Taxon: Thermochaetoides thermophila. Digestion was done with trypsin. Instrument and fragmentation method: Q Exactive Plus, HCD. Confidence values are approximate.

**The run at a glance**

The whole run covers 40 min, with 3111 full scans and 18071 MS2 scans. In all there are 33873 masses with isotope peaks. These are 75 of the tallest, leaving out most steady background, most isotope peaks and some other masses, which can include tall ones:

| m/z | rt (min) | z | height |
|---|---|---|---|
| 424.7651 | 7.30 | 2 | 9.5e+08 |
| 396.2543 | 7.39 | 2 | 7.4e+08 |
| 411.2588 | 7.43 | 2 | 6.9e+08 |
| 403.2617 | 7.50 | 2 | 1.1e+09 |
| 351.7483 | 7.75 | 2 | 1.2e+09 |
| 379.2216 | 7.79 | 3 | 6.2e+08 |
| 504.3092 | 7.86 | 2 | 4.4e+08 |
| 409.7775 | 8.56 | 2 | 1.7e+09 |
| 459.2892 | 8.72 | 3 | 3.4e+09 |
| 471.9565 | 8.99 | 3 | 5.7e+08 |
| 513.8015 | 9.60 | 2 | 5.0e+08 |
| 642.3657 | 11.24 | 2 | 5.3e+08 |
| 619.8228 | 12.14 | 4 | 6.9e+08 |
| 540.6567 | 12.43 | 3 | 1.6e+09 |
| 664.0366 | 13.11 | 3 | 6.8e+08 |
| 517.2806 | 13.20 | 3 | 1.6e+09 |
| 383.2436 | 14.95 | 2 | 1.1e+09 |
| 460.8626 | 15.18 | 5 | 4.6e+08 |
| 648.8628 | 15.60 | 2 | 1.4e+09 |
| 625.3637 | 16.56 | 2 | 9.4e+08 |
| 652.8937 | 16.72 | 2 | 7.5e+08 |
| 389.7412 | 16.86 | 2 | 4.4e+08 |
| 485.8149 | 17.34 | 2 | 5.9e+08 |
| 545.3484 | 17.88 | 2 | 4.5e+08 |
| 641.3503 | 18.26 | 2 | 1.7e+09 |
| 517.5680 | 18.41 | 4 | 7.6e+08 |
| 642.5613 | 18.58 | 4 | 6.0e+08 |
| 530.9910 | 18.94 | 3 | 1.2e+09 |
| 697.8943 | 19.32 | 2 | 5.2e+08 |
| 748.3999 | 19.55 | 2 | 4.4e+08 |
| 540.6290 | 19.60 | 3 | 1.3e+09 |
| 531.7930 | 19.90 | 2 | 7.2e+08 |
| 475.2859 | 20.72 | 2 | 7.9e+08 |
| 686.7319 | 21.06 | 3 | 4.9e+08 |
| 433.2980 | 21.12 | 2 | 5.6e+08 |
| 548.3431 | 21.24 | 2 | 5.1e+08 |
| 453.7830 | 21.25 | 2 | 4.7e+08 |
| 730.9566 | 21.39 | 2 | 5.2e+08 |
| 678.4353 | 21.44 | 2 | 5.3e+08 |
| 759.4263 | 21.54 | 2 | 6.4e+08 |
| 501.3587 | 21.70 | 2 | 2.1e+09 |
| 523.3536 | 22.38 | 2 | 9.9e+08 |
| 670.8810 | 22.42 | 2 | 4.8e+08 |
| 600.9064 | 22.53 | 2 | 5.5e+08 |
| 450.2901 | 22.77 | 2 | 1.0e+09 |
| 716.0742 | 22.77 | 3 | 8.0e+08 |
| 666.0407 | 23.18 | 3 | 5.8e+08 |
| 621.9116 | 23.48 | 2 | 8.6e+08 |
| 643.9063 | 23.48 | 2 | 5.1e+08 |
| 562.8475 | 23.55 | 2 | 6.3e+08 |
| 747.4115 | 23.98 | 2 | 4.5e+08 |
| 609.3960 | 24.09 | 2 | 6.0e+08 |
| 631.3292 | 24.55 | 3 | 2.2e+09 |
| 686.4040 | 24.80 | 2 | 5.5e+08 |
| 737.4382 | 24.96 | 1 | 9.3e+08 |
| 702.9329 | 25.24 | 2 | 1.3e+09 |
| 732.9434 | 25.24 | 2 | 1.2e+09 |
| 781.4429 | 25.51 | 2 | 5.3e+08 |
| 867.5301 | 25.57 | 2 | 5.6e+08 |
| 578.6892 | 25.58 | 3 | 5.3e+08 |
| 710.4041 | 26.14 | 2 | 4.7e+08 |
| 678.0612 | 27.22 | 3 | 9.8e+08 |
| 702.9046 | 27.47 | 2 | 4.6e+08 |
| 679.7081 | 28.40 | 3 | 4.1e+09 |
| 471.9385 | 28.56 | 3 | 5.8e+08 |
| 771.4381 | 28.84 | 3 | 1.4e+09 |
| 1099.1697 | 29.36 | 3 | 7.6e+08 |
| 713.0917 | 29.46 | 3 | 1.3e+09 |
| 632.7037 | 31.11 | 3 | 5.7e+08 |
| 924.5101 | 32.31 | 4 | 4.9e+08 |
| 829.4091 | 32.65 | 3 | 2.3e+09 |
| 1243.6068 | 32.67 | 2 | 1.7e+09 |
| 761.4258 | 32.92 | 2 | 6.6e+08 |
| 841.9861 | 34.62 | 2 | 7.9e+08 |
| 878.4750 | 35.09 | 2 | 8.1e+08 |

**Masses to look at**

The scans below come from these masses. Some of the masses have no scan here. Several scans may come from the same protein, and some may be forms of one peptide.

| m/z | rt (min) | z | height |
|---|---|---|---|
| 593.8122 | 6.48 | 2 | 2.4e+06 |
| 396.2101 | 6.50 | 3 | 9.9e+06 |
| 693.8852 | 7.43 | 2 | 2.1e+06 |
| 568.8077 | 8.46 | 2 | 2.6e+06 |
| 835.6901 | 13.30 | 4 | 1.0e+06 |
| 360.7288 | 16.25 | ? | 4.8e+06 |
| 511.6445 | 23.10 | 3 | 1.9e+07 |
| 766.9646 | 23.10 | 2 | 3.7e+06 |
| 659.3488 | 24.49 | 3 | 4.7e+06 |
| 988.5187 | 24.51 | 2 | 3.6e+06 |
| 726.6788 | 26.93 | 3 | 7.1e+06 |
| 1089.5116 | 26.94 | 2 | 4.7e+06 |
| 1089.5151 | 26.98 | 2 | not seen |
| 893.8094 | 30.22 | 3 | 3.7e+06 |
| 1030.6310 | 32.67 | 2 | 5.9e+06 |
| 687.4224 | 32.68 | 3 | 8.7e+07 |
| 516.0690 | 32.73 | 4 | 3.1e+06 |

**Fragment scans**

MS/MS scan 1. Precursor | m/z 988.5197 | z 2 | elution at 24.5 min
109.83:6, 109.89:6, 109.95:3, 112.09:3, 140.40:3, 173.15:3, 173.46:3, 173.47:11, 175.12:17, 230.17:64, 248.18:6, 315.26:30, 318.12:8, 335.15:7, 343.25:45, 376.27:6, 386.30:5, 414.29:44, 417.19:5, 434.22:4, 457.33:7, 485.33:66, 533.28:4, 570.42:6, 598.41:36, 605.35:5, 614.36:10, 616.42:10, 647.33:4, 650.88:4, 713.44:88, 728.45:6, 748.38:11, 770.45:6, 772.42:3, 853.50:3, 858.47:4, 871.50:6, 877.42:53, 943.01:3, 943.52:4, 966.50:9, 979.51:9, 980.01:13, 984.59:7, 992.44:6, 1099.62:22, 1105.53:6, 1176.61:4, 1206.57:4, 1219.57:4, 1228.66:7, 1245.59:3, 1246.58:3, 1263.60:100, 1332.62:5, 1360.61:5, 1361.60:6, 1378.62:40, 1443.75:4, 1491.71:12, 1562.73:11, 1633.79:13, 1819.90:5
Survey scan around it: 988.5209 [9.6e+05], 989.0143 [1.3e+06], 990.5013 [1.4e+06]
Likeliest peptide: (+229.16)-IAALN(+0.98)GTLDETNVVC(+57.02)R, firm, 99%
Annotated peaks:
109.83:6 = n/a, 109.89:6 = n/a, 109.95:3 = n/a, 112.09:3 = Imm-R-NH3, 140.40:3 = n/a, 173.15:3 = n/a, 173.46:3 = n/a, 173.47:11 = n/a, 175.12:17 = y1, 230.17:64 = intact tag, 248.18:6 = n/a, 315.26:30 = a1, 318.12:8 = y2-NH3, 335.15:7 = y2, 343.25:45 = b1, 376.27:6 = n/a, 386.30:5 = a2, 414.29:44 = b2, 417.19:5 = y3-NH3, 434.22:4 = y3, 457.33:7 = a3, 485.33:66 = b3, 533.28:4 = y4, 570.42:6 = a4, 598.41:36 = b4, 605.35:5 = n/a, 614.36:10 = n/a, 616.42:10 = n/a, 647.33:4 = y5, 650.88:4 = n/a, 713.44:88 = b5, 728.45:6 = n/a, 748.38:11 = y6, 770.45:6 = b6, 772.42:3 = n/a, 853.50:3 = b7-H2O, 858.47:4 = n/a, 871.50:6 = b7, 877.42:53 = y7, 943.01:3 = n/a, 943.52:4 = n/a, 966.50:9 = n/a, 979.51:9 = precursor-H2O++, 980.01:13 = precursor-H2O++ isotope, 984.59:7 = b8, 992.44:6 = y8, 1099.62:22 = b9, 1105.53:6 = y9, 1176.61:4 = n/a, 1206.57:4 = y10, 1219.57:4 = n/a, 1228.66:7 = b10, 1245.59:3 = y11-H2O, 1246.58:3 = n/a, 1263.60:100 = y11, 1332.62:5 = n/a, 1360.61:5 = y12-H2O, 1361.60:6 = y12-NH3, 1378.62:40 = y12, 1443.75:4 = b12, 1491.71:12 = y13, 1562.73:11 = y14, 1633.79:13 = y15, 1819.90:5 = n/a

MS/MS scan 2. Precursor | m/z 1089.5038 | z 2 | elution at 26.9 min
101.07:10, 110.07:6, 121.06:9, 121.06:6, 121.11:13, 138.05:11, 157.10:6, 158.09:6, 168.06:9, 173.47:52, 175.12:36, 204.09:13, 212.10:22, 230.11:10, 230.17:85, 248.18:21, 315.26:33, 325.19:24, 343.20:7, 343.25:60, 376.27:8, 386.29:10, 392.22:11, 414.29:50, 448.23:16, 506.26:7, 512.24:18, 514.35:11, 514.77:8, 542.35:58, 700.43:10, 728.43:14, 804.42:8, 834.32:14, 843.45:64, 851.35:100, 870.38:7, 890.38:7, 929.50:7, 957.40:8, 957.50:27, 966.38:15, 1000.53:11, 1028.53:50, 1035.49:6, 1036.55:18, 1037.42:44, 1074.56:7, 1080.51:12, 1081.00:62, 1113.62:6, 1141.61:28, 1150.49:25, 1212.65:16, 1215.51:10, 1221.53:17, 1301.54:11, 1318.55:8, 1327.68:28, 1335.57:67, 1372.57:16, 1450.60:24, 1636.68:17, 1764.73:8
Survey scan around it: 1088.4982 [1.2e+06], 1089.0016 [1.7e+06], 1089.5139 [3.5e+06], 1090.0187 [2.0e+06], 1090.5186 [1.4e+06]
Likeliest peptide: (+229.16)-LAQWDNAIADC(+57.02)NEC(+57.02)LR, good, 90%
Annotated peaks:
101.07:10 = Imm-Q, 110.07:6 = n/a, 121.06:9 = n/a, 121.06:6 = n/a, 121.11:13 = n/a, 138.05:11 = n/a, 157.10:6 = n/a, 158.09:6 = y1-NH3, 168.06:9 = n/a, 173.47:52 = n/a, 175.12:36 = y1, 204.09:13 = n/a, 212.10:22 = n/a, 230.11:10 = n/a, 230.17:85 = intact tag, 248.18:21 = n/a, 315.26:33 = a1, 325.19:24 = n/a, 343.20:7 = n/a, 343.25:60 = b1, 376.27:8 = n/a, 386.29:10 = a2, 392.22:11 = n/a, 414.29:50 = b2, 448.23:16 = y3, 506.26:7 = n/a, 512.24:18 = n/a, 514.35:11 = a3, 514.77:8 = n/a, 542.35:58 = b3, 700.43:10 = a4, 728.43:14 = b4, 804.42:8 = n/a, 834.32:14 = y6-NH3, 843.45:64 = b5, 851.35:100 = y6, 870.38:7 = n/a, 890.38:7 = n/a, 929.50:7 = a6, 957.40:8 = n/a, 957.50:27 = b6, 966.38:15 = y7, 1000.53:11 = a7, 1028.53:50 = b7, 1035.49:6 = n/a, 1036.55:18 = n/a, 1037.42:44 = y8, 1074.56:7 = n/a, 1080.51:12 = precursor-H2O++, 1081.00:62 = precursor-NH3++, 1113.62:6 = a8, 1141.61:28 = b8, 1150.49:25 = y9, 1212.65:16 = b9, 1215.51:10 = n/a, 1221.53:17 = y10, 1301.54:11 = n/a, 1318.55:8 = y11-NH3, 1327.68:28 = b10, 1335.57:67 = y11, 1372.57:16 = n/a, 1450.60:24 = y12, 1636.68:17 = y13, 1764.73:8 = y14

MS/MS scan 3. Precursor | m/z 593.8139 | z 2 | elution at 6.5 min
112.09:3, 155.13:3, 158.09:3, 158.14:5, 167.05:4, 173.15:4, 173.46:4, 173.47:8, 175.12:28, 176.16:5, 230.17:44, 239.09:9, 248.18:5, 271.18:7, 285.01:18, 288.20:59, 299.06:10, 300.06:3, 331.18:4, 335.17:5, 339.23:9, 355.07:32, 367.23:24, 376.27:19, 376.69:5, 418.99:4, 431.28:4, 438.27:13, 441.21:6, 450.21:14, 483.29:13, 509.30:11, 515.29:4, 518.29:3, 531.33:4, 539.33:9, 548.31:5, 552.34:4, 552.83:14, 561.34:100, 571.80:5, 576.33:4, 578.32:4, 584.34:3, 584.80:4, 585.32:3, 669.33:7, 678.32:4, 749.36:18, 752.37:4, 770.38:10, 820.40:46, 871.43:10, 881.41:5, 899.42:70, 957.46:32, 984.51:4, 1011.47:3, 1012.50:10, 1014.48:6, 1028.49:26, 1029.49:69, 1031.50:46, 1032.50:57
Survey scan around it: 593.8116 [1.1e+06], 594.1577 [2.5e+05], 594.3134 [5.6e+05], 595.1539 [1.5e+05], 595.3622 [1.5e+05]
Likeliest peptide: (+229.16)-HAAC(+57.02)TEIR, firm, 99%
Annotated peaks:
112.09:3 = Imm-R-NH3, 155.13:3 = n/a, 158.09:3 = y1-NH3, 158.14:5 = n/a, 167.05:4 = n/a, 173.15:4 = n/a, 173.46:4 = n/a, 173.47:8 = n/a, 175.12:28 = y1, 176.16:5 = n/a, 230.17:44 = intact tag, 239.09:9 = n/a, 248.18:5 = n/a, 271.18:7 = y2-NH3, 285.01:18 = n/a, 288.20:59 = y2, 299.06:10 = n/a, 300.06:3 = n/a, 331.18:4 = n/a, 335.17:5 = b4++, 339.23:9 = a1, 355.07:32 = n/a, 367.23:24 = b1, 376.27:19 = n/a, 376.69:5 = b5-H2O++, 418.99:4 = n/a, 431.28:4 = n/a, 438.27:13 = b2, 441.21:6 = b6-H2O++, 450.21:14 = b6++, 483.29:13 = n/a, 509.30:11 = b3, 515.29:4 = n/a, 518.29:3 = y4, 531.33:4 = n/a, 539.33:9 = n/a, 548.31:5 = n/a, 552.34:4 = n/a, 552.83:14 = n/a, 561.34:100 = n/a, 571.80:5 = n/a, 576.33:4 = n/a, 578.32:4 = n/a, 584.34:3 = n/a, 584.80:4 = precursor-H2O++, 585.32:3 = n/a, 669.33:7 = b4, 678.32:4 = y5, 749.36:18 = y6, 752.37:4 = b5-H2O, 770.38:10 = b5, 820.40:46 = y7, 871.43:10 = a6, 881.41:5 = b6-H2O, 899.42:70 = b6, 957.46:32 = n/a, 984.51:4 = a7, 1011.47:3 = n/a, 1012.50:10 = b7, 1014.48:6 = n/a, 1028.49:26 = n/a, 1029.49:69 = n/a, 1031.50:46 = n/a, 1032.50:57 = n/a

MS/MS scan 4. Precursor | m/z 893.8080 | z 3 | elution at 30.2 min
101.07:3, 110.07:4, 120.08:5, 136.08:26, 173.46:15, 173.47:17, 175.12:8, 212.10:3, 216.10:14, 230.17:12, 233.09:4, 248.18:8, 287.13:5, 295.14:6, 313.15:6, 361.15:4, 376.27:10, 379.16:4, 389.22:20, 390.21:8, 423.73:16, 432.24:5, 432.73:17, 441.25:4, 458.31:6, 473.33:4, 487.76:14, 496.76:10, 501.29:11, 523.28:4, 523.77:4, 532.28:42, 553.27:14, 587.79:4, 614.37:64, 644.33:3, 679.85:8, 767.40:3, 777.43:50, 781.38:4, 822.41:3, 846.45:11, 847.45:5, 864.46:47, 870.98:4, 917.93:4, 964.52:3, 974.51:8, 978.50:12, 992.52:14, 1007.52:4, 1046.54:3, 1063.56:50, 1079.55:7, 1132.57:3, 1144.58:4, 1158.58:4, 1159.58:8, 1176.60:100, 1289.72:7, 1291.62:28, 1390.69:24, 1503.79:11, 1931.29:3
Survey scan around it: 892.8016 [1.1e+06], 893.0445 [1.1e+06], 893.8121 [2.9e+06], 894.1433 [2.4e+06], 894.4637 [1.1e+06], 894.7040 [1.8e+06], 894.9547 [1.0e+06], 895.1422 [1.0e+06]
Likeliest peptide: (+229.16)-AEALYSQALIVDPTNPTLYTNR, firm, 99%
Annotated peaks:
101.07:3 = Imm-Q, 110.07:4 = n/a, 120.08:5 = n/a, 136.08:26 = Imm-Y, 173.46:15 = n/a, 173.47:17 = n/a, 175.12:8 = y1, 212.10:3 = internal NP, 216.10:14 = internal SQ, 230.17:12 = intact tag, 233.09:4 = n/a, 248.18:8 = n/a, 287.13:5 = internal SQA, 295.14:6 = internal PTN-H2O, 313.15:6 = internal PTN, 361.15:4 = internal YSQ-H2O, 376.27:10 = n/a, 379.16:4 = internal YSQ, 389.22:20 = n/a, 390.21:8 = y3, 423.73:16 = y7-H2O++, 432.24:5 = n/a, 432.73:17 = y7++, 441.25:4 = n/a, 458.31:6 = n/a, 473.33:4 = n/a, 487.76:14 = n/a, 496.76:10 = n/a, 501.29:11 = b3, 523.28:4 = n/a, 523.77:4 = n/a, 532.28:42 = n/a, 553.27:14 = y4, 587.79:4 = n/a, 614.37:64 = b4, 644.33:3 = n/a, 679.85:8 = n/a, 767.40:3 = y6, 777.43:50 = b5, 781.38:4 = n/a, 822.41:3 = n/a, 846.45:11 = b6-H2O, 847.45:5 = n/a, 864.46:47 = b6, 870.98:4 = n/a, 917.93:4 = n/a, 964.52:3 = a7, 974.51:8 = b7-H2O, 978.50:12 = y8, 992.52:14 = b7, 1007.52:4 = n/a, 1046.54:3 = b8-NH3, 1063.56:50 = b8, 1079.55:7 = y9, 1132.57:3 = n/a, 1144.58:4 = n/a, 1158.58:4 = y10-H2O, 1159.58:8 = y10-NH3, 1176.60:100 = y10, 1289.72:7 = b10, 1291.62:28 = y11, 1390.69:24 = y12, 1503.79:11 = n/a, 1931.29:3 = n/a

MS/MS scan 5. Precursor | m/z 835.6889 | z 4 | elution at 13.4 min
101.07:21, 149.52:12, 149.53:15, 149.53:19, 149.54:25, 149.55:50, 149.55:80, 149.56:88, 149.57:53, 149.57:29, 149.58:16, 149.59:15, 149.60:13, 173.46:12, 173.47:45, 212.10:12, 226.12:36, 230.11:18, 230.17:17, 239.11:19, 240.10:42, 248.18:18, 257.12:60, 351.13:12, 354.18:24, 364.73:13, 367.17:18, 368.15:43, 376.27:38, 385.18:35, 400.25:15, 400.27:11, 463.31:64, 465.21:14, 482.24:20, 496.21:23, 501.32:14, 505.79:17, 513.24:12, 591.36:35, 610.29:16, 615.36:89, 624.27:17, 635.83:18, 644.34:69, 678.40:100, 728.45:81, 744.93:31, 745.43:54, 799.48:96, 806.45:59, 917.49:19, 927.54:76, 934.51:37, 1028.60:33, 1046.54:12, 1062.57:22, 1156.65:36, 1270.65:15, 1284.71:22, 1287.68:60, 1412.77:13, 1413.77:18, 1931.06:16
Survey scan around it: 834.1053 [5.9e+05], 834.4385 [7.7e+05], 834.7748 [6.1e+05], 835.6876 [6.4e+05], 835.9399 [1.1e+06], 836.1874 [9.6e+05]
Likeliest peptide: (+229.16)-AVTNLAQTQQQQQQQQPQQQQSQSK(+229.16), firm, 99%
Annotated peaks:
101.07:21 = Imm-Q, 149.52:12 = n/a, 149.53:15 = n/a, 149.53:19 = n/a, 149.54:25 = n/a, 149.55:50 = n/a, 149.55:80 = n/a, 149.56:88 = n/a, 149.57:53 = n/a, 149.57:29 = n/a, 149.58:16 = n/a, 149.59:15 = n/a, 149.60:13 = n/a, 173.46:12 = n/a, 173.47:45 = n/a, 212.10:12 = internal QT-H2O, 226.12:36 = internal QP, 230.11:18 = internal QT, 230.17:17 = intact tag, 239.11:19 = n/a, 240.10:42 = n/a, 248.18:18 = n/a, 257.12:60 = internal QQ, 351.13:12 = n/a, 354.18:24 = internal QQP, 364.73:13 = n/a, 367.17:18 = n/a, 368.15:43 = n/a, 376.27:38 = y1, 385.18:35 = internal QQQ, 400.25:15 = n/a, 400.27:11 = b2, 463.31:64 = y2, 465.21:14 = n/a, 482.24:20 = internal QQQP, 496.21:23 = n/a, 501.32:14 = b3, 505.79:17 = n/a, 513.24:12 = internal QQQQ, 591.36:35 = y3, 610.29:16 = internal PQQQQ, 615.36:89 = b4, 624.27:17 = n/a, 635.83:18 = y9-NH3++, 644.34:69 = y9++, 678.40:100 = y4, 728.45:81 = b5, 744.93:31 = n/a, 745.43:54 = n/a, 799.48:96 = b6, 806.45:59 = y5, 917.49:19 = y6-NH3, 927.54:76 = b7, 934.51:37 = y6, 1028.60:33 = b8, 1046.54:12 = n/a, 1062.57:22 = y7, 1156.65:36 = b9, 1270.65:15 = y9-NH3, 1284.71:22 = b10, 1287.68:60 = y9, 1412.77:13 = b11, 1413.77:18 = b11 isotope, 1931.06:16 = n/a

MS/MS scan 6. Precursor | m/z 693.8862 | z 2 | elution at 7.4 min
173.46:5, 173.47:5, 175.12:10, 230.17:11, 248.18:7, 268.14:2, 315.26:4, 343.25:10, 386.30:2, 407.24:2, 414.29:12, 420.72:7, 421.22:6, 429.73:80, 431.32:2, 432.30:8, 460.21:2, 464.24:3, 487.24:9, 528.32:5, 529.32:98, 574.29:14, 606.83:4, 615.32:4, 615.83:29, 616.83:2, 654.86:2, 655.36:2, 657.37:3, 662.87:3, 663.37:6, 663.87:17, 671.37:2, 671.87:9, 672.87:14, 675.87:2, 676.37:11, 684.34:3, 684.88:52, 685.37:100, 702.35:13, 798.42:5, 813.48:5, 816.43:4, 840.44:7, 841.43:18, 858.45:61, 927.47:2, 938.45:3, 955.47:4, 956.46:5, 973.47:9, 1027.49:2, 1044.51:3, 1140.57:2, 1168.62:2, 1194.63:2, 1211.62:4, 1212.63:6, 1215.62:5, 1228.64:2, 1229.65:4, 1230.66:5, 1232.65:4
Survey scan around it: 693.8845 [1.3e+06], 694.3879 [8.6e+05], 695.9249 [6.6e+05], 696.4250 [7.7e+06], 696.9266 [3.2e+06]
Likeliest peptide: (+229.16)-LADAGRERGGR, speculative, 35% / something else, fair, 65%
Annotated peaks:
173.46:5 = n/a, 173.47:5 = n/a, 175.12:10 = y1, 230.17:11 = intact tag, 248.18:7 = n/a, 268.14:2 = n/a, 315.26:4 = a1, 343.25:10 = b1, 386.30:2 = a2, 407.24:2 = b6++, 414.29:12 = b2, 420.72:7 = y8-H2O++, 421.22:6 = y8-NH3++, 429.73:80 = y8++, 431.32:2 = n/a, 432.30:8 = n/a, 460.21:2 = n/a, 464.24:3 = n/a, 487.24:9 = y9++, 528.32:5 = n/a, 529.32:98 = b3, 574.29:14 = y5, 606.83:4 = b10++, 615.32:4 = n/a, 615.83:29 = n/a, 616.83:2 = n/a, 654.86:2 = n/a, 655.36:2 = n/a, 657.37:3 = b5, 662.87:3 = n/a, 663.37:6 = n/a, 663.87:17 = n/a, 671.37:2 = n/a, 671.87:9 = n/a, 672.87:14 = n/a, 675.87:2 = n/a, 676.37:11 = n/a, 684.34:3 = n/a, 684.88:52 = precursor-H2O++, 685.37:100 = precursor-NH3++, 702.35:13 = n/a, 798.42:5 = n/a, 813.48:5 = b6, 816.43:4 = n/a, 840.44:7 = y8-H2O, 841.43:18 = y8-NH3, 858.45:61 = y8, 927.47:2 = n/a, 938.45:3 = n/a, 955.47:4 = y9-H2O, 956.46:5 = y9-NH3, 973.47:9 = y9, 1027.49:2 = y10-NH3, 1044.51:3 = y10, 1140.57:2 = n/a, 1168.62:2 = n/a, 1194.63:2 = b10-H2O, 1211.62:4 = n/a, 1212.63:6 = n/a, 1215.62:5 = n/a, 1228.64:2 = n/a, 1229.65:4 = n/a, 1230.66:5 = n/a, 1232.65:4 = n/a

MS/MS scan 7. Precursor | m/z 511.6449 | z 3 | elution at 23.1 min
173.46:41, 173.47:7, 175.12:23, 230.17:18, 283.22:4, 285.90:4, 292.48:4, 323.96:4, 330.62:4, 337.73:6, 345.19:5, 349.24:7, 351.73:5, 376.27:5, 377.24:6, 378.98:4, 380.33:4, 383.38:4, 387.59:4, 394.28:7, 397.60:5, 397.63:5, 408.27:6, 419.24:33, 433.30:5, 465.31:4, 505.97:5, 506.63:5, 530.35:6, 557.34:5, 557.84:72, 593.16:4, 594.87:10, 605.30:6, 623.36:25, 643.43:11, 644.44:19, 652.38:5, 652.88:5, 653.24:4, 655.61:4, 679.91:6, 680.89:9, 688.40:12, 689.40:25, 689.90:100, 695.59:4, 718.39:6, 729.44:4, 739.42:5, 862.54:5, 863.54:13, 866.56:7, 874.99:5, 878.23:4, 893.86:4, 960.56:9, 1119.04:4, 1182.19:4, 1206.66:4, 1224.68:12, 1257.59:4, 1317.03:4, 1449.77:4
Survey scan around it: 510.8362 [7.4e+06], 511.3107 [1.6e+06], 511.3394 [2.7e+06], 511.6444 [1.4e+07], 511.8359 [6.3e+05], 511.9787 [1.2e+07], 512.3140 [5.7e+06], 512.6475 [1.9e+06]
Likeliest peptide: (+229.16)-DK(+229.16)IIADMIR, firm, 99%
Annotated peaks:
173.46:41 = n/a, 173.47:7 = n/a, 175.12:23 = y1, 230.17:18 = intact tag, 283.22:4 = n/a, 285.90:4 = n/a, 292.48:4 = n/a, 323.96:4 = n/a, 330.62:4 = n/a, 337.73:6 = n/a, 345.19:5 = b1, 349.24:7 = n/a, 351.73:5 = b2++, 376.27:5 = n/a, 377.24:6 = n/a, 378.98:4 = n/a, 380.33:4 = n/a, 383.38:4 = n/a, 387.59:4 = n/a, 394.28:7 = n/a, 397.60:5 = n/a, 397.63:5 = n/a, 408.27:6 = b3++, 419.24:33 = y3, 433.30:5 = n/a, 465.31:4 = n/a, 505.97:5 = n/a, 506.63:5 = n/a, 530.35:6 = n/a, 557.34:5 = n/a, 557.84:72 = b6++, 593.16:4 = n/a, 594.87:10 = y8++, 605.30:6 = y5, 623.36:25 = b7++, 643.43:11 = n/a, 644.44:19 = n/a, 652.38:5 = n/a, 652.88:5 = n/a, 653.24:4 = n/a, 655.61:4 = n/a, 679.91:6 = b8++, 680.89:9 = n/a, 688.40:12 = n/a, 689.40:25 = n/a, 689.90:100 = n/a, 695.59:4 = n/a, 718.39:6 = y6, 729.44:4 = n/a, 739.42:5 = n/a, 862.54:5 = n/a, 863.54:13 = n/a, 866.56:7 = n/a, 874.99:5 = n/a, 878.23:4 = n/a, 893.86:4 = n/a, 960.56:9 = n/a, 1119.04:4 = n/a, 1182.19:4 = n/a, 1206.66:4 = n/a, 1224.68:12 = n/a, 1257.59:4 = n/a, 1317.03:4 = n/a, 1449.77:4 = n/a

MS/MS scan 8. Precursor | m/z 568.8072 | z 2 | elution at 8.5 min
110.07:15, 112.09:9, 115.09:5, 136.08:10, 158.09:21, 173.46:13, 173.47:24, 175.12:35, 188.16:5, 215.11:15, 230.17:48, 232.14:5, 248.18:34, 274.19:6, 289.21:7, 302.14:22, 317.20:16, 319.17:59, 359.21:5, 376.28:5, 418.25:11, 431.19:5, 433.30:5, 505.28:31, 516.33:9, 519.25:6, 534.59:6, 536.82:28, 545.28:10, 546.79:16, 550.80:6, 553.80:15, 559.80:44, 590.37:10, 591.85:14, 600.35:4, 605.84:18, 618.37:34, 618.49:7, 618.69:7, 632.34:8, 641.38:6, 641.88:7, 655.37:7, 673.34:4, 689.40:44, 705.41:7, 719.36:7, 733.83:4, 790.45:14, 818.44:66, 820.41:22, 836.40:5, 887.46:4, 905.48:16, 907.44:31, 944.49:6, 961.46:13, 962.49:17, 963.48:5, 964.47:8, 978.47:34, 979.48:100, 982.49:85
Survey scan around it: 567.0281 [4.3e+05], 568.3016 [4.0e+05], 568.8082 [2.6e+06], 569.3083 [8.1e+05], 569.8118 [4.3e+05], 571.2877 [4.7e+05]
Likeliest peptide: (+229.16)-STSIAESGR, firm, 99%
Annotated peaks:
110.07:15 = n/a, 112.09:9 = Imm-R-NH3, 115.09:5 = n/a, 136.08:10 = n/a, 158.09:21 = y1-NH3, 173.46:13 = n/a, 173.47:24 = n/a, 175.12:35 = y1, 188.16:5 = n/a, 215.11:15 = y2-NH3, 230.17:48 = intact tag, 232.14:5 = y2, 248.18:34 = n/a, 274.19:6 = n/a, 289.21:7 = a1, 302.14:22 = y3-NH3, 317.20:16 = b1, 319.17:59 = y3, 359.21:5 = n/a, 376.28:5 = n/a, 418.25:11 = b2, 431.19:5 = y4-NH3, 433.30:5 = n/a, 505.28:31 = b3, 516.33:9 = n/a, 519.25:6 = y5, 534.59:6 = n/a, 536.82:28 = n/a, 545.28:10 = n/a, 546.79:16 = n/a, 550.80:6 = n/a, 553.80:15 = n/a, 559.80:44 = precursor-H2O++, 590.37:10 = a4, 591.85:14 = n/a, 600.35:4 = b4-H2O, 605.84:18 = n/a, 618.37:34 = b4, 618.49:7 = n/a, 618.69:7 = n/a, 632.34:8 = y6, 641.38:6 = n/a, 641.88:7 = n/a, 655.37:7 = n/a, 673.34:4 = n/a, 689.40:44 = b5, 705.41:7 = n/a, 719.36:7 = y7, 733.83:4 = n/a, 790.45:14 = a6, 818.44:66 = b6, 820.41:22 = y8, 836.40:5 = n/a, 887.46:4 = b7-H2O, 905.48:16 = b7, 907.44:31 = n/a, 944.49:6 = b8-H2O, 961.46:13 = n/a, 962.49:17 = b8, 963.48:5 = n/a, 964.47:8 = n/a, 978.47:34 = n/a, 979.48:100 = n/a, 982.49:85 = n/a

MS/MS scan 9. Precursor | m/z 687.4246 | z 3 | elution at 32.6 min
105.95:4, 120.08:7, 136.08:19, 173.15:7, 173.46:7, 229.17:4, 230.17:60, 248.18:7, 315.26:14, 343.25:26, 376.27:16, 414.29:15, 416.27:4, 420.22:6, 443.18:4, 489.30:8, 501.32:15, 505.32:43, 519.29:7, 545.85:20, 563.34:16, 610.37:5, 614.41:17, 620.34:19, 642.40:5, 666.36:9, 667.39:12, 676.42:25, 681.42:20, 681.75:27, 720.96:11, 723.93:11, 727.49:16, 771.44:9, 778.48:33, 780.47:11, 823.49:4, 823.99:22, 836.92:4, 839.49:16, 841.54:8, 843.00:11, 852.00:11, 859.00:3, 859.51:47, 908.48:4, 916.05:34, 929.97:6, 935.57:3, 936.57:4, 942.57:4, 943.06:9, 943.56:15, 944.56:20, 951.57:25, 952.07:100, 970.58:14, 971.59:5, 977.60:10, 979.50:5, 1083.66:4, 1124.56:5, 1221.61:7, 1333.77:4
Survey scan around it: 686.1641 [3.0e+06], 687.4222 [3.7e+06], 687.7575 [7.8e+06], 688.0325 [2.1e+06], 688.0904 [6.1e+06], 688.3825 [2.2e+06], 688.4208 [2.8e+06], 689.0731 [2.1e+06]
Likeliest peptide: (+229.16)-LASLLNELK(+229.16)DEK(+229.16), firm, 99%
Annotated peaks:
105.95:4 = n/a, 120.08:7 = n/a, 136.08:19 = n/a, 173.15:7 = n/a, 173.46:7 = n/a, 229.17:4 = n/a, 230.17:60 = intact tag, 248.18:7 = n/a, 315.26:14 = a1, 343.25:26 = b1, 376.27:16 = y1, 414.29:15 = b2, 416.27:4 = n/a, 420.22:6 = n/a, 443.18:4 = n/a, 489.30:8 = y4++, 501.32:15 = b3, 505.32:43 = y2, 519.29:7 = n/a, 545.85:20 = y5++, 563.34:16 = n/a, 610.37:5 = y6++, 614.41:17 = b4, 620.34:19 = y3, 642.40:5 = n/a, 666.36:9 = n/a, 667.39:12 = y7++, 676.42:25 = n/a, 681.42:20 = precursor-H2O+++, 681.75:27 = precursor-NH3+++, 720.96:11 = b9++, 723.93:11 = y8++, 727.49:16 = b5, 771.44:9 = n/a, 778.48:33 = b10++, 780.47:11 = y9++, 823.49:4 = n/a, 823.99:22 = y10++, 836.92:4 = n/a, 839.49:16 = n/a, 841.54:8 = b6, 843.00:11 = b11++, 852.00:11 = n/a, 859.00:3 = n/a, 859.51:47 = y11++, 908.48:4 = n/a, 916.05:34 = n/a, 929.97:6 = n/a, 935.57:3 = n/a, 936.57:4 = n/a, 942.57:4 = n/a, 943.06:9 = n/a, 943.56:15 = n/a, 944.56:20 = n/a, 951.57:25 = n/a, 952.07:100 = n/a, 970.58:14 = b7, 971.59:5 = n/a, 977.60:10 = y4, 979.50:5 = n/a, 1083.66:4 = b8, 1124.56:5 = n/a, 1221.61:7 = n/a, 1333.77:4 = y7

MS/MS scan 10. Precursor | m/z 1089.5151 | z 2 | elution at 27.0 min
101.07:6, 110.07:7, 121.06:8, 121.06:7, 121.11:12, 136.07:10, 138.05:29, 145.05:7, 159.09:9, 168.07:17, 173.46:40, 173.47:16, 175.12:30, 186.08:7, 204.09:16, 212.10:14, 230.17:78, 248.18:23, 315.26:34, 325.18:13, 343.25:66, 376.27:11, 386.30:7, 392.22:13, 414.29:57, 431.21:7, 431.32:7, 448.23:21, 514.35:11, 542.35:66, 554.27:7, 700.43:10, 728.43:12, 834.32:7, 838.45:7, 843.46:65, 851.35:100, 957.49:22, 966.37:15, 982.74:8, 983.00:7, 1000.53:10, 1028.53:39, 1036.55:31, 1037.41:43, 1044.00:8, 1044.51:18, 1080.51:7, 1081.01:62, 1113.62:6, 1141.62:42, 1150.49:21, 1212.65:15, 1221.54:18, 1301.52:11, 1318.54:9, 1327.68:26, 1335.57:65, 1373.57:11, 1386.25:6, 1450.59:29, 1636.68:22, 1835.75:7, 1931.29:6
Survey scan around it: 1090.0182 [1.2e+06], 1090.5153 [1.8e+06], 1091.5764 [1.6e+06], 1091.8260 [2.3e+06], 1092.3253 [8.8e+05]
The same precursor as scan 2 and at about the same time. Shared peaks include that scan's y6, y7, y8, y9, y10, y11, y12 and y13.
Likeliest peptide: (+229.16)-LAQWDNAIADC(+57.02)NEC(+57.02)LR, firm, 99%
Annotated peaks:
101.07:6 = Imm-Q, 110.07:7 = n/a, 121.06:8 = n/a, 121.06:7 = n/a, 121.11:12 = n/a, 136.07:10 = n/a, 138.05:29 = n/a, 145.05:7 = n/a, 159.09:9 = Imm-W, 168.07:17 = n/a, 173.46:40 = n/a, 173.47:16 = n/a, 175.12:30 = y1, 186.08:7 = n/a, 204.09:16 = n/a, 212.10:14 = n/a, 230.17:78 = intact tag, 248.18:23 = n/a, 315.26:34 = a1, 325.18:13 = n/a, 343.25:66 = b1, 376.27:11 = n/a, 386.30:7 = a2, 392.22:13 = n/a, 414.29:57 = b2, 431.21:7 = y3-NH3, 431.32:7 = n/a, 448.23:21 = y3, 514.35:11 = a3, 542.35:66 = b3, 554.27:7 = n/a, 700.43:10 = a4, 728.43:12 = b4, 834.32:7 = y6-NH3, 838.45:7 = n/a, 843.46:65 = b5, 851.35:100 = y6, 957.49:22 = b6, 966.37:15 = y7, 982.74:8 = n/a, 983.00:7 = n/a, 1000.53:10 = a7, 1028.53:39 = b7, 1036.55:31 = n/a, 1037.41:43 = y8, 1044.00:8 = n/a, 1044.51:18 = n/a, 1080.51:7 = precursor-H2O++, 1081.01:62 = precursor-NH3++, 1113.62:6 = a8, 1141.62:42 = b8, 1150.49:21 = y9, 1212.65:15 = b9, 1221.54:18 = y10, 1301.52:11 = n/a, 1318.54:9 = y11-NH3, 1327.68:26 = b10, 1335.57:65 = y11, 1373.57:11 = n/a, 1386.25:6 = n/a, 1450.59:29 = y12, 1636.68:22 = y13, 1835.75:7 = n/a, 1931.29:6 = n/a

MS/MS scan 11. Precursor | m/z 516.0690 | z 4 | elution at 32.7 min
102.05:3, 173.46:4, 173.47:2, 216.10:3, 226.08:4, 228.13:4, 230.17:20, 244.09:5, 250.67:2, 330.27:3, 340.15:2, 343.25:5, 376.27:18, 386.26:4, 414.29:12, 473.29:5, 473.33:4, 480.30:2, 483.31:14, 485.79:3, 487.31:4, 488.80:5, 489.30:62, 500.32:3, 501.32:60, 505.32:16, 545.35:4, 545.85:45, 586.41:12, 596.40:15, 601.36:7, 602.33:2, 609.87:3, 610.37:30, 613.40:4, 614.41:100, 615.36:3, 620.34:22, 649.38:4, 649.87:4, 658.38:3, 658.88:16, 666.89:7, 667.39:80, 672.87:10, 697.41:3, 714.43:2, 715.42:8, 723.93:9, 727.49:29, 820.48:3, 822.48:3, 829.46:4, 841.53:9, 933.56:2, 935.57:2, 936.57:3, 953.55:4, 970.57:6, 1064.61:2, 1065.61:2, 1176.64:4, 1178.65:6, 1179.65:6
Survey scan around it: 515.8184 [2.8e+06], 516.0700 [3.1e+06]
Likeliest peptide: (+229.16)-LASLLNELK(+229.16)DEK(+229.16) picked at isotope +1, firm, 99%
Annotated peaks:
102.05:3 = Imm-E, 173.46:4 = n/a, 173.47:2 = n/a, 216.10:3 = internal NE-CO, 226.08:4 = internal NE-H2O, 228.13:4 = internal LN, 230.17:20 = intact tag, 244.09:5 = internal NE, 250.67:2 = n/a, 330.27:3 = n/a, 340.15:2 = n/a, 343.25:5 = b1, 376.27:18 = y1, 386.26:4 = n/a, 414.29:12 = b2, 473.29:5 = internal K(+229.16)D, 473.33:4 = a3, 480.30:2 = y4-H2O++, 483.31:14 = b3-H2O, 485.79:3 = n/a, 487.31:4 = y2-H2O, 488.80:5 = n/a, 489.30:62 = y4++, 500.32:3 = n/a, 501.32:60 = b3, 505.32:16 = y2, 545.35:4 = n/a, 545.85:45 = y5++, 586.41:12 = a4, 596.40:15 = b4-H2O, 601.36:7 = y6-H2O++, 602.33:2 = y3-H2O, 609.87:3 = n/a, 610.37:30 = y6++, 613.40:4 = n/a, 614.41:100 = b4, 615.36:3 = n/a, 620.34:22 = y3, 649.38:4 = n/a, 649.87:4 = n/a, 658.38:3 = y7-H2O++, 658.88:16 = y7-NH3++, 666.89:7 = n/a, 667.39:80 = y7++, 672.87:10 = n/a, 697.41:3 = n/a, 714.43:2 = internal NELK(+229.16), 715.42:8 = y8-NH3++, 723.93:9 = y8++, 727.49:29 = b5, 820.48:3 = n/a, 822.48:3 = n/a, 829.46:4 = n/a, 841.53:9 = b6, 933.56:2 = n/a, 935.57:2 = n/a, 936.57:3 = n/a, 953.55:4 = b7-NH3, 970.57:6 = b7, 1064.61:2 = n/a, 1065.61:2 = n/a, 1176.64:4 = n/a, 1178.65:6 = n/a, 1179.65:6 = n/a

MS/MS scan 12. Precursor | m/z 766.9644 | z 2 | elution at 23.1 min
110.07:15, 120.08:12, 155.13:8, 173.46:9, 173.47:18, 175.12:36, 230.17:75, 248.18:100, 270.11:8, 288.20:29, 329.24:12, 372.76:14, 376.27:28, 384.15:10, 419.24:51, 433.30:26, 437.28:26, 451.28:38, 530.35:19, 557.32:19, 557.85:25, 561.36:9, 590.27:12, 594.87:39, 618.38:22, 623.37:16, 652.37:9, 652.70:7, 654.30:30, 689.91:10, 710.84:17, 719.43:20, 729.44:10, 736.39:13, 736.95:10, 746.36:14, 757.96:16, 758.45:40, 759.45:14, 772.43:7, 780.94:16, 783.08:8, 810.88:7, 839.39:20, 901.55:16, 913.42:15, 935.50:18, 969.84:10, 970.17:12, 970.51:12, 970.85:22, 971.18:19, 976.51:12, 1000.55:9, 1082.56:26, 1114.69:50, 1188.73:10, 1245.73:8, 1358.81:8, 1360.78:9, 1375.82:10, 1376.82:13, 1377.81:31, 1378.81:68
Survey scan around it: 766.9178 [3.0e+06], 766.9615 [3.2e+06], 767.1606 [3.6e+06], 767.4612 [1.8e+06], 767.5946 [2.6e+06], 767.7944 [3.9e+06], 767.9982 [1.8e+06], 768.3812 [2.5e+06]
Same neutral mass as scan 7, in a different charge state and at about the same time. The peaks in common include scan 7's b7++, y1, y3 and y8++.
Likeliest peptide: (+229.16)-DK(+229.16)IIADMIR, good, 95%
Annotated peaks:
110.07:15 = n/a, 120.08:12 = n/a, 155.13:8 = n/a, 173.46:9 = n/a, 173.47:18 = n/a, 175.12:36 = y1, 230.17:75 = intact tag, 248.18:100 = n/a, 270.11:8 = n/a, 288.20:29 = y2, 329.24:12 = n/a, 372.76:14 = n/a, 376.27:28 = n/a, 384.15:10 = n/a, 419.24:51 = y3, 433.30:26 = n/a, 437.28:26 = n/a, 451.28:38 = n/a, 530.35:19 = n/a, 557.32:19 = n/a, 557.85:25 = n/a, 561.36:9 = n/a, 590.27:12 = n/a, 594.87:39 = y8++, 618.38:22 = n/a, 623.37:16 = b7++, 652.37:9 = n/a, 652.70:7 = n/a, 654.30:30 = n/a, 689.91:10 = n/a, 710.84:17 = n/a, 719.43:20 = n/a, 729.44:10 = n/a, 736.39:13 = n/a, 736.95:10 = n/a, 746.36:14 = n/a, 757.96:16 = precursor-H2O++, 758.45:40 = precursor-NH3++, 759.45:14 = n/a, 772.43:7 = n/a, 780.94:16 = n/a, 783.08:8 = n/a, 810.88:7 = n/a, 839.39:20 = n/a, 901.55:16 = n/a, 913.42:15 = n/a, 935.50:18 = n/a, 969.84:10 = n/a, 970.17:12 = n/a, 970.51:12 = n/a, 970.85:22 = n/a, 971.18:19 = n/a, 976.51:12 = n/a, 1000.55:9 = n/a, 1082.56:26 = n/a, 1114.69:50 = b6, 1188.73:10 = y8, 1245.73:8 = b7, 1358.81:8 = b8, 1360.78:9 = n/a, 1375.82:10 = n/a, 1376.82:13 = n/a, 1377.81:31 = n/a, 1378.81:68 = n/a

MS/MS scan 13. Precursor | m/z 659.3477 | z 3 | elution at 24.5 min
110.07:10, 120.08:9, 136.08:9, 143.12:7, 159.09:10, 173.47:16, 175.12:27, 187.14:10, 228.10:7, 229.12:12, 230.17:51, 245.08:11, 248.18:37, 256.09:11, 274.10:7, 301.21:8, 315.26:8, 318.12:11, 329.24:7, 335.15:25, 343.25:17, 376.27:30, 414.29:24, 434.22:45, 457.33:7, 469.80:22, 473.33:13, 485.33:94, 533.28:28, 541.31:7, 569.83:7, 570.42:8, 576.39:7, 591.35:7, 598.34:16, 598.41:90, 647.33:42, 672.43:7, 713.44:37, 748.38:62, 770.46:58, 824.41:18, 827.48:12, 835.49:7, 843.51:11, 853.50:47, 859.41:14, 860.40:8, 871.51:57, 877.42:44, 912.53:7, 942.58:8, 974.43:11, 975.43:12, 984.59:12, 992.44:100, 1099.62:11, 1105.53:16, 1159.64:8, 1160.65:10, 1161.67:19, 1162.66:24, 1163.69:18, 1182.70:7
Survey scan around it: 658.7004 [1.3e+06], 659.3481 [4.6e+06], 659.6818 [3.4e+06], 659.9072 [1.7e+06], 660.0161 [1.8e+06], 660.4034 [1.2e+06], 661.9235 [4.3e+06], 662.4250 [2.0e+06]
The same neutral mass as scan 1, at another charge and at about the same time. Recurring here: that scan's y2, y3, y4, y5, y6, y7, y8 and y9.
Likeliest peptide: (+229.16)-IAALN(+0.98)GTLDETNVVC(+57.02)R, firm, 99%
Annotated peaks:
110.07:10 = n/a, 120.08:9 = n/a, 136.08:9 = n/a, 143.12:7 = n/a, 159.09:10 = n/a, 173.47:16 = n/a, 175.12:27 = y1, 187.14:10 = n/a, 228.10:7 = n/a, 229.12:12 = internal LN(+0.98), 230.17:51 = intact tag, 245.08:11 = internal DE, 248.18:37 = n/a, 256.09:11 = internal N(+0.98)GT-H2O, 274.10:7 = internal N(+0.98)GT, 301.21:8 = n/a, 315.26:8 = a1, 318.12:11 = y2-NH3, 329.24:7 = n/a, 335.15:25 = y2, 343.25:17 = b1, 376.27:30 = n/a, 414.29:24 = b2, 434.22:45 = y3, 457.33:7 = a3, 469.80:22 = n/a, 473.33:13 = n/a, 485.33:94 = b3, 533.28:28 = y4, 541.31:7 = n/a, 569.83:7 = n/a, 570.42:8 = a4, 576.39:7 = n/a, 591.35:7 = n/a, 598.34:16 = n/a, 598.41:90 = b4, 647.33:42 = y5, 672.43:7 = n/a, 713.44:37 = b5, 748.38:62 = y6, 770.46:58 = b6, 824.41:18 = n/a, 827.48:12 = n/a, 835.49:7 = n/a, 843.51:11 = a7, 853.50:47 = b7-H2O, 859.41:14 = y7-H2O, 860.40:8 = y7-NH3, 871.51:57 = b7, 877.42:44 = y7, 912.53:7 = n/a, 942.58:8 = n/a, 974.43:11 = y8-H2O, 975.43:12 = y8-NH3, 984.59:12 = b8, 992.44:100 = y8, 1099.62:11 = b9, 1105.53:16 = y9, 1159.64:8 = n/a, 1160.65:10 = n/a, 1161.67:19 = n/a, 1162.66:24 = n/a, 1163.69:18 = n/a, 1182.70:7 = n/a

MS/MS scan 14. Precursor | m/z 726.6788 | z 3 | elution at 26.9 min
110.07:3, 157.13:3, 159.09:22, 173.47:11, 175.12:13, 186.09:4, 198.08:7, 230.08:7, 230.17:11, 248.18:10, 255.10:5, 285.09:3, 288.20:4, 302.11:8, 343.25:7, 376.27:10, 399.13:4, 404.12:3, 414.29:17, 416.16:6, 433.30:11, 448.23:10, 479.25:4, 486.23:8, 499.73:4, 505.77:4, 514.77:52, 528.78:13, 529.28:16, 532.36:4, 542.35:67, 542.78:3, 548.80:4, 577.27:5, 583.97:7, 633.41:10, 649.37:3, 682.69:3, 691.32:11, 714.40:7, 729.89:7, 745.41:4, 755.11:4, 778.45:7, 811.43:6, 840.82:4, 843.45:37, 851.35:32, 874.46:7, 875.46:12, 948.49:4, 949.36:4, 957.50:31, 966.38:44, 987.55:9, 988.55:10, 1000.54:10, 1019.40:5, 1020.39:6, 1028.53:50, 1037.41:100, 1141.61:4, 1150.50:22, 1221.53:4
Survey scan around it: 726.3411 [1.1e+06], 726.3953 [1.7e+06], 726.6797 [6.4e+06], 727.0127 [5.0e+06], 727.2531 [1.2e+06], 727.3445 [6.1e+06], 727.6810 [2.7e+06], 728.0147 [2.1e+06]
Same neutral mass as scan 10, in a different charge state and at about the same time. Recurring here: scan 10's b8, y1, y3, y6, y7, y8, y9 and y10.
Likeliest peptide: (+229.16)-LAQWDNAIADC(+57.02)NEC(+57.02)LR, firm, 99%
Annotated peaks:
110.07:3 = n/a, 157.13:3 = n/a, 159.09:22 = Imm-W, 173.47:11 = n/a, 175.12:13 = y1, 186.09:4 = internal NA, 198.08:7 = n/a, 230.08:7 = internal DN, 230.17:11 = intact tag, 248.18:10 = n/a, 255.10:5 = n/a, 285.09:3 = n/a, 288.20:4 = y2, 302.11:8 = internal WD, 343.25:7 = b1, 376.27:10 = n/a, 399.13:4 = n/a, 404.12:3 = internal C(+57.02)NE, 414.29:17 = b2, 416.16:6 = internal WDN, 433.30:11 = n/a, 448.23:10 = y3, 479.25:4 = n/a, 486.23:8 = n/a, 499.73:4 = n/a, 505.77:4 = n/a, 514.77:52 = n/a, 528.78:13 = n/a, 529.28:16 = n/a, 532.36:4 = n/a, 542.35:67 = b3, 542.78:3 = n/a, 548.80:4 = n/a, 577.27:5 = y4, 583.97:7 = n/a, 633.41:10 = n/a, 649.37:3 = n/a, 682.69:3 = n/a, 691.32:11 = y5, 714.40:7 = n/a, 729.89:7 = n/a, 745.41:4 = n/a, 755.11:4 = n/a, 778.45:7 = n/a, 811.43:6 = n/a, 840.82:4 = n/a, 843.45:37 = b5, 851.35:32 = y6, 874.46:7 = n/a, 875.46:12 = n/a, 948.49:4 = n/a, 949.36:4 = n/a, 957.50:31 = b6, 966.38:44 = y7, 987.55:9 = n/a, 988.55:10 = n/a, 1000.54:10 = a7, 1019.40:5 = y8-H2O, 1020.39:6 = y8-NH3, 1028.53:50 = b7, 1037.41:100 = y8, 1141.61:4 = b8, 1150.50:22 = y9, 1221.53:4 = y10

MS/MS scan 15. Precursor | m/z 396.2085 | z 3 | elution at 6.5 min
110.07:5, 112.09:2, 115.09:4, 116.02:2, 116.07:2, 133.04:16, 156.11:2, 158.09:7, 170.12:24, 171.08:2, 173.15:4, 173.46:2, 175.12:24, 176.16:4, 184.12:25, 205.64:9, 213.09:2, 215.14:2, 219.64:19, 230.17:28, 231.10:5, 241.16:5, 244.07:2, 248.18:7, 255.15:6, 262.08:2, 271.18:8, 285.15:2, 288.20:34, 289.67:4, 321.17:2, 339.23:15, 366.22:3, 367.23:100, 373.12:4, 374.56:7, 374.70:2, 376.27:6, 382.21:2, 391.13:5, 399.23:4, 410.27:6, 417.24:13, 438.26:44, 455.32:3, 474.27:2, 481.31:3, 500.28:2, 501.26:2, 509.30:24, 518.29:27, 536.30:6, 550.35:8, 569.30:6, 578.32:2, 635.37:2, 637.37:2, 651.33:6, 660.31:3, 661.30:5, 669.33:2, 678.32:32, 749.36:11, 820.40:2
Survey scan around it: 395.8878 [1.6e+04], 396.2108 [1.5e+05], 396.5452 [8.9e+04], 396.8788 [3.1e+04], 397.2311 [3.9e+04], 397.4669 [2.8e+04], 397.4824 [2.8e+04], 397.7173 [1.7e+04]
The same neutral mass as scan 3, in a different charge state and at about the same time. Recurring here: scan 3's b3, b4, y1, y2, y4, y5, y6 and y7.
Likeliest peptide: (+229.16)-HAAC(+57.02)TEIR, good, 90%
Annotated peaks:
110.07:5 = Imm-H, 112.09:2 = Imm-R-NH3, 115.09:4 = n/a, 116.02:2 = n/a, 116.07:2 = n/a, 133.04:16 = Imm-C(cam), 156.11:2 = n/a, 158.09:7 = y1-NH3, 170.12:24 = n/a, 171.08:2 = n/a, 173.15:4 = n/a, 173.46:2 = n/a, 175.12:24 = y1, 176.16:4 = n/a, 184.12:25 = b1++, 205.64:9 = n/a, 213.09:2 = internal TE-H2O, 215.14:2 = n/a, 219.64:19 = b2++, 230.17:28 = intact tag, 231.10:5 = internal TE, 241.16:5 = n/a, 244.07:2 = internal C(+57.02)T-H2O, 248.18:7 = n/a, 255.15:6 = b3++, 262.08:2 = internal C(+57.02)T, 271.18:8 = y2-NH3, 285.15:2 = n/a, 288.20:34 = y2, 289.67:4 = n/a, 321.17:2 = n/a, 339.23:15 = a1, 366.22:3 = n/a, 367.23:100 = b1, 373.12:4 = internal C(+57.02)TE-H2O, 374.56:7 = n/a, 374.70:2 = n/a, 376.27:6 = n/a, 382.21:2 = n/a, 391.13:5 = internal C(+57.02)TE, 399.23:4 = y3-H2O, 410.27:6 = a2, 417.24:13 = y3, 438.26:44 = b2, 455.32:3 = n/a, 474.27:2 = n/a, 481.31:3 = a3, 500.28:2 = y4-H2O, 501.26:2 = y4-NH3, 509.30:24 = b3, 518.29:27 = y4, 536.30:6 = n/a, 550.35:8 = n/a, 569.30:6 = n/a, 578.32:2 = n/a, 635.37:2 = n/a, 637.37:2 = n/a, 651.33:6 = n/a, 660.31:3 = y5-H2O, 661.30:5 = y5-NH3, 669.33:2 = b4, 678.32:32 = y5, 749.36:11 = y6, 820.40:2 = y7

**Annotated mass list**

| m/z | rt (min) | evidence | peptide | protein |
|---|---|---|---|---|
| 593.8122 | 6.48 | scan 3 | (+229.16)-HAAC(+57.02)TEIR | Mitochondrial inner membrane protease ATP23 (G0S437) |
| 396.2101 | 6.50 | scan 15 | (+229.16)-HAAC(+57.02)TEIR | Mitochondrial inner membrane protease ATP23 (G0S437) |
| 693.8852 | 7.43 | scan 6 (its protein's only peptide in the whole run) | (+229.16)-LADAGRERGGR (only a guess) | Cell surface protein (G0S7Y4), if the peptide is right (rests on one peptide) |
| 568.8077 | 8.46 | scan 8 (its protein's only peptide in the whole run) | (+229.16)-STSIAESGR | Copper homeostasis protein cutC homolog (G0SG37) (rests on one peptide) |
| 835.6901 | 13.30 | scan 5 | (+229.16)-AVTNLAQTQQQQQQQQPQQQQSQSK(+229.16) | Uncharacterized protein (G0S6P1) |
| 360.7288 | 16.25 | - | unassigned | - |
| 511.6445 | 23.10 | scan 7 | (+229.16)-DK(+229.16)IIADMIR | Uncharacterized protein (G0S6P1) |
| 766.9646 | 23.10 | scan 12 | (+229.16)-DK(+229.16)IIADMIR | Uncharacterized protein (G0S6P1) |
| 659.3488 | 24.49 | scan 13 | (+229.16)-IAALN(+0.98)GTLDETNVVC(+57.02)R | Mitochondrial inner membrane protease ATP23 (G0S437) |
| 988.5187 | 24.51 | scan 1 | (+229.16)-IAALN(+0.98)GTLDETNVVC(+57.02)R | Mitochondrial inner membrane protease ATP23 (G0S437) |
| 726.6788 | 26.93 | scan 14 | (+229.16)-LAQWDNAIADC(+57.02)NEC(+57.02)LR | E3 ubiquitin-protein ligase CHIP (G0S7A9) |
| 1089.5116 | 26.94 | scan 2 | (+229.16)-LAQWDNAIADC(+57.02)NEC(+57.02)LR | E3 ubiquitin-protein ligase CHIP (G0S7A9) |
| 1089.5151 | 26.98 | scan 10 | (+229.16)-LAQWDNAIADC(+57.02)NEC(+57.02)LR | E3 ubiquitin-protein ligase CHIP (G0S7A9) |
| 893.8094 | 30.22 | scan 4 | (+229.16)-AEALYSQALIVDPTNPTLYTNR | E3 ubiquitin-protein ligase CHIP (G0S7A9) |
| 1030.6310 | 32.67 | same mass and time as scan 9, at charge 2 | (+229.16)-LASLLNELK(+229.16)DEK(+229.16) | Nucleolar protein 58 (G0RYF6) |
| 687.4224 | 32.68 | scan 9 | (+229.16)-LASLLNELK(+229.16)DEK(+229.16) | Nucleolar protein 58 (G0RYF6) |
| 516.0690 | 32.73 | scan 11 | (+229.16)-LASLLNELK(+229.16)DEK(+229.16) picked at isotope +1 | Nucleolar protein 58 (G0RYF6) |

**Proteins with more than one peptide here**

- Scans 1, 3, 13 and 15: 2 peptides of Mitochondrial inner membrane protease ATP23 (CTHT_0022430, G0S437, Chaetomium thermophilum). These scans cover residues 103-118 and 185-192 of its 266 residues.
- Scans 2, 4, 10 and 14: 2 peptides of E3 ubiquitin-protein ligase CHIP (CTHT_0036200, G0S7A9, Chaetomium thermophilum). These scans cover residues 23-44 and 51-66 of its 271 residues.
- Scans 5, 7 and 12: 2 peptides of Uncharacterized protein (CTHT_0035080, G0S6P1, Chaetomium thermophilum). These scans cover residues 11-35 and 88-96 of its 135 residues.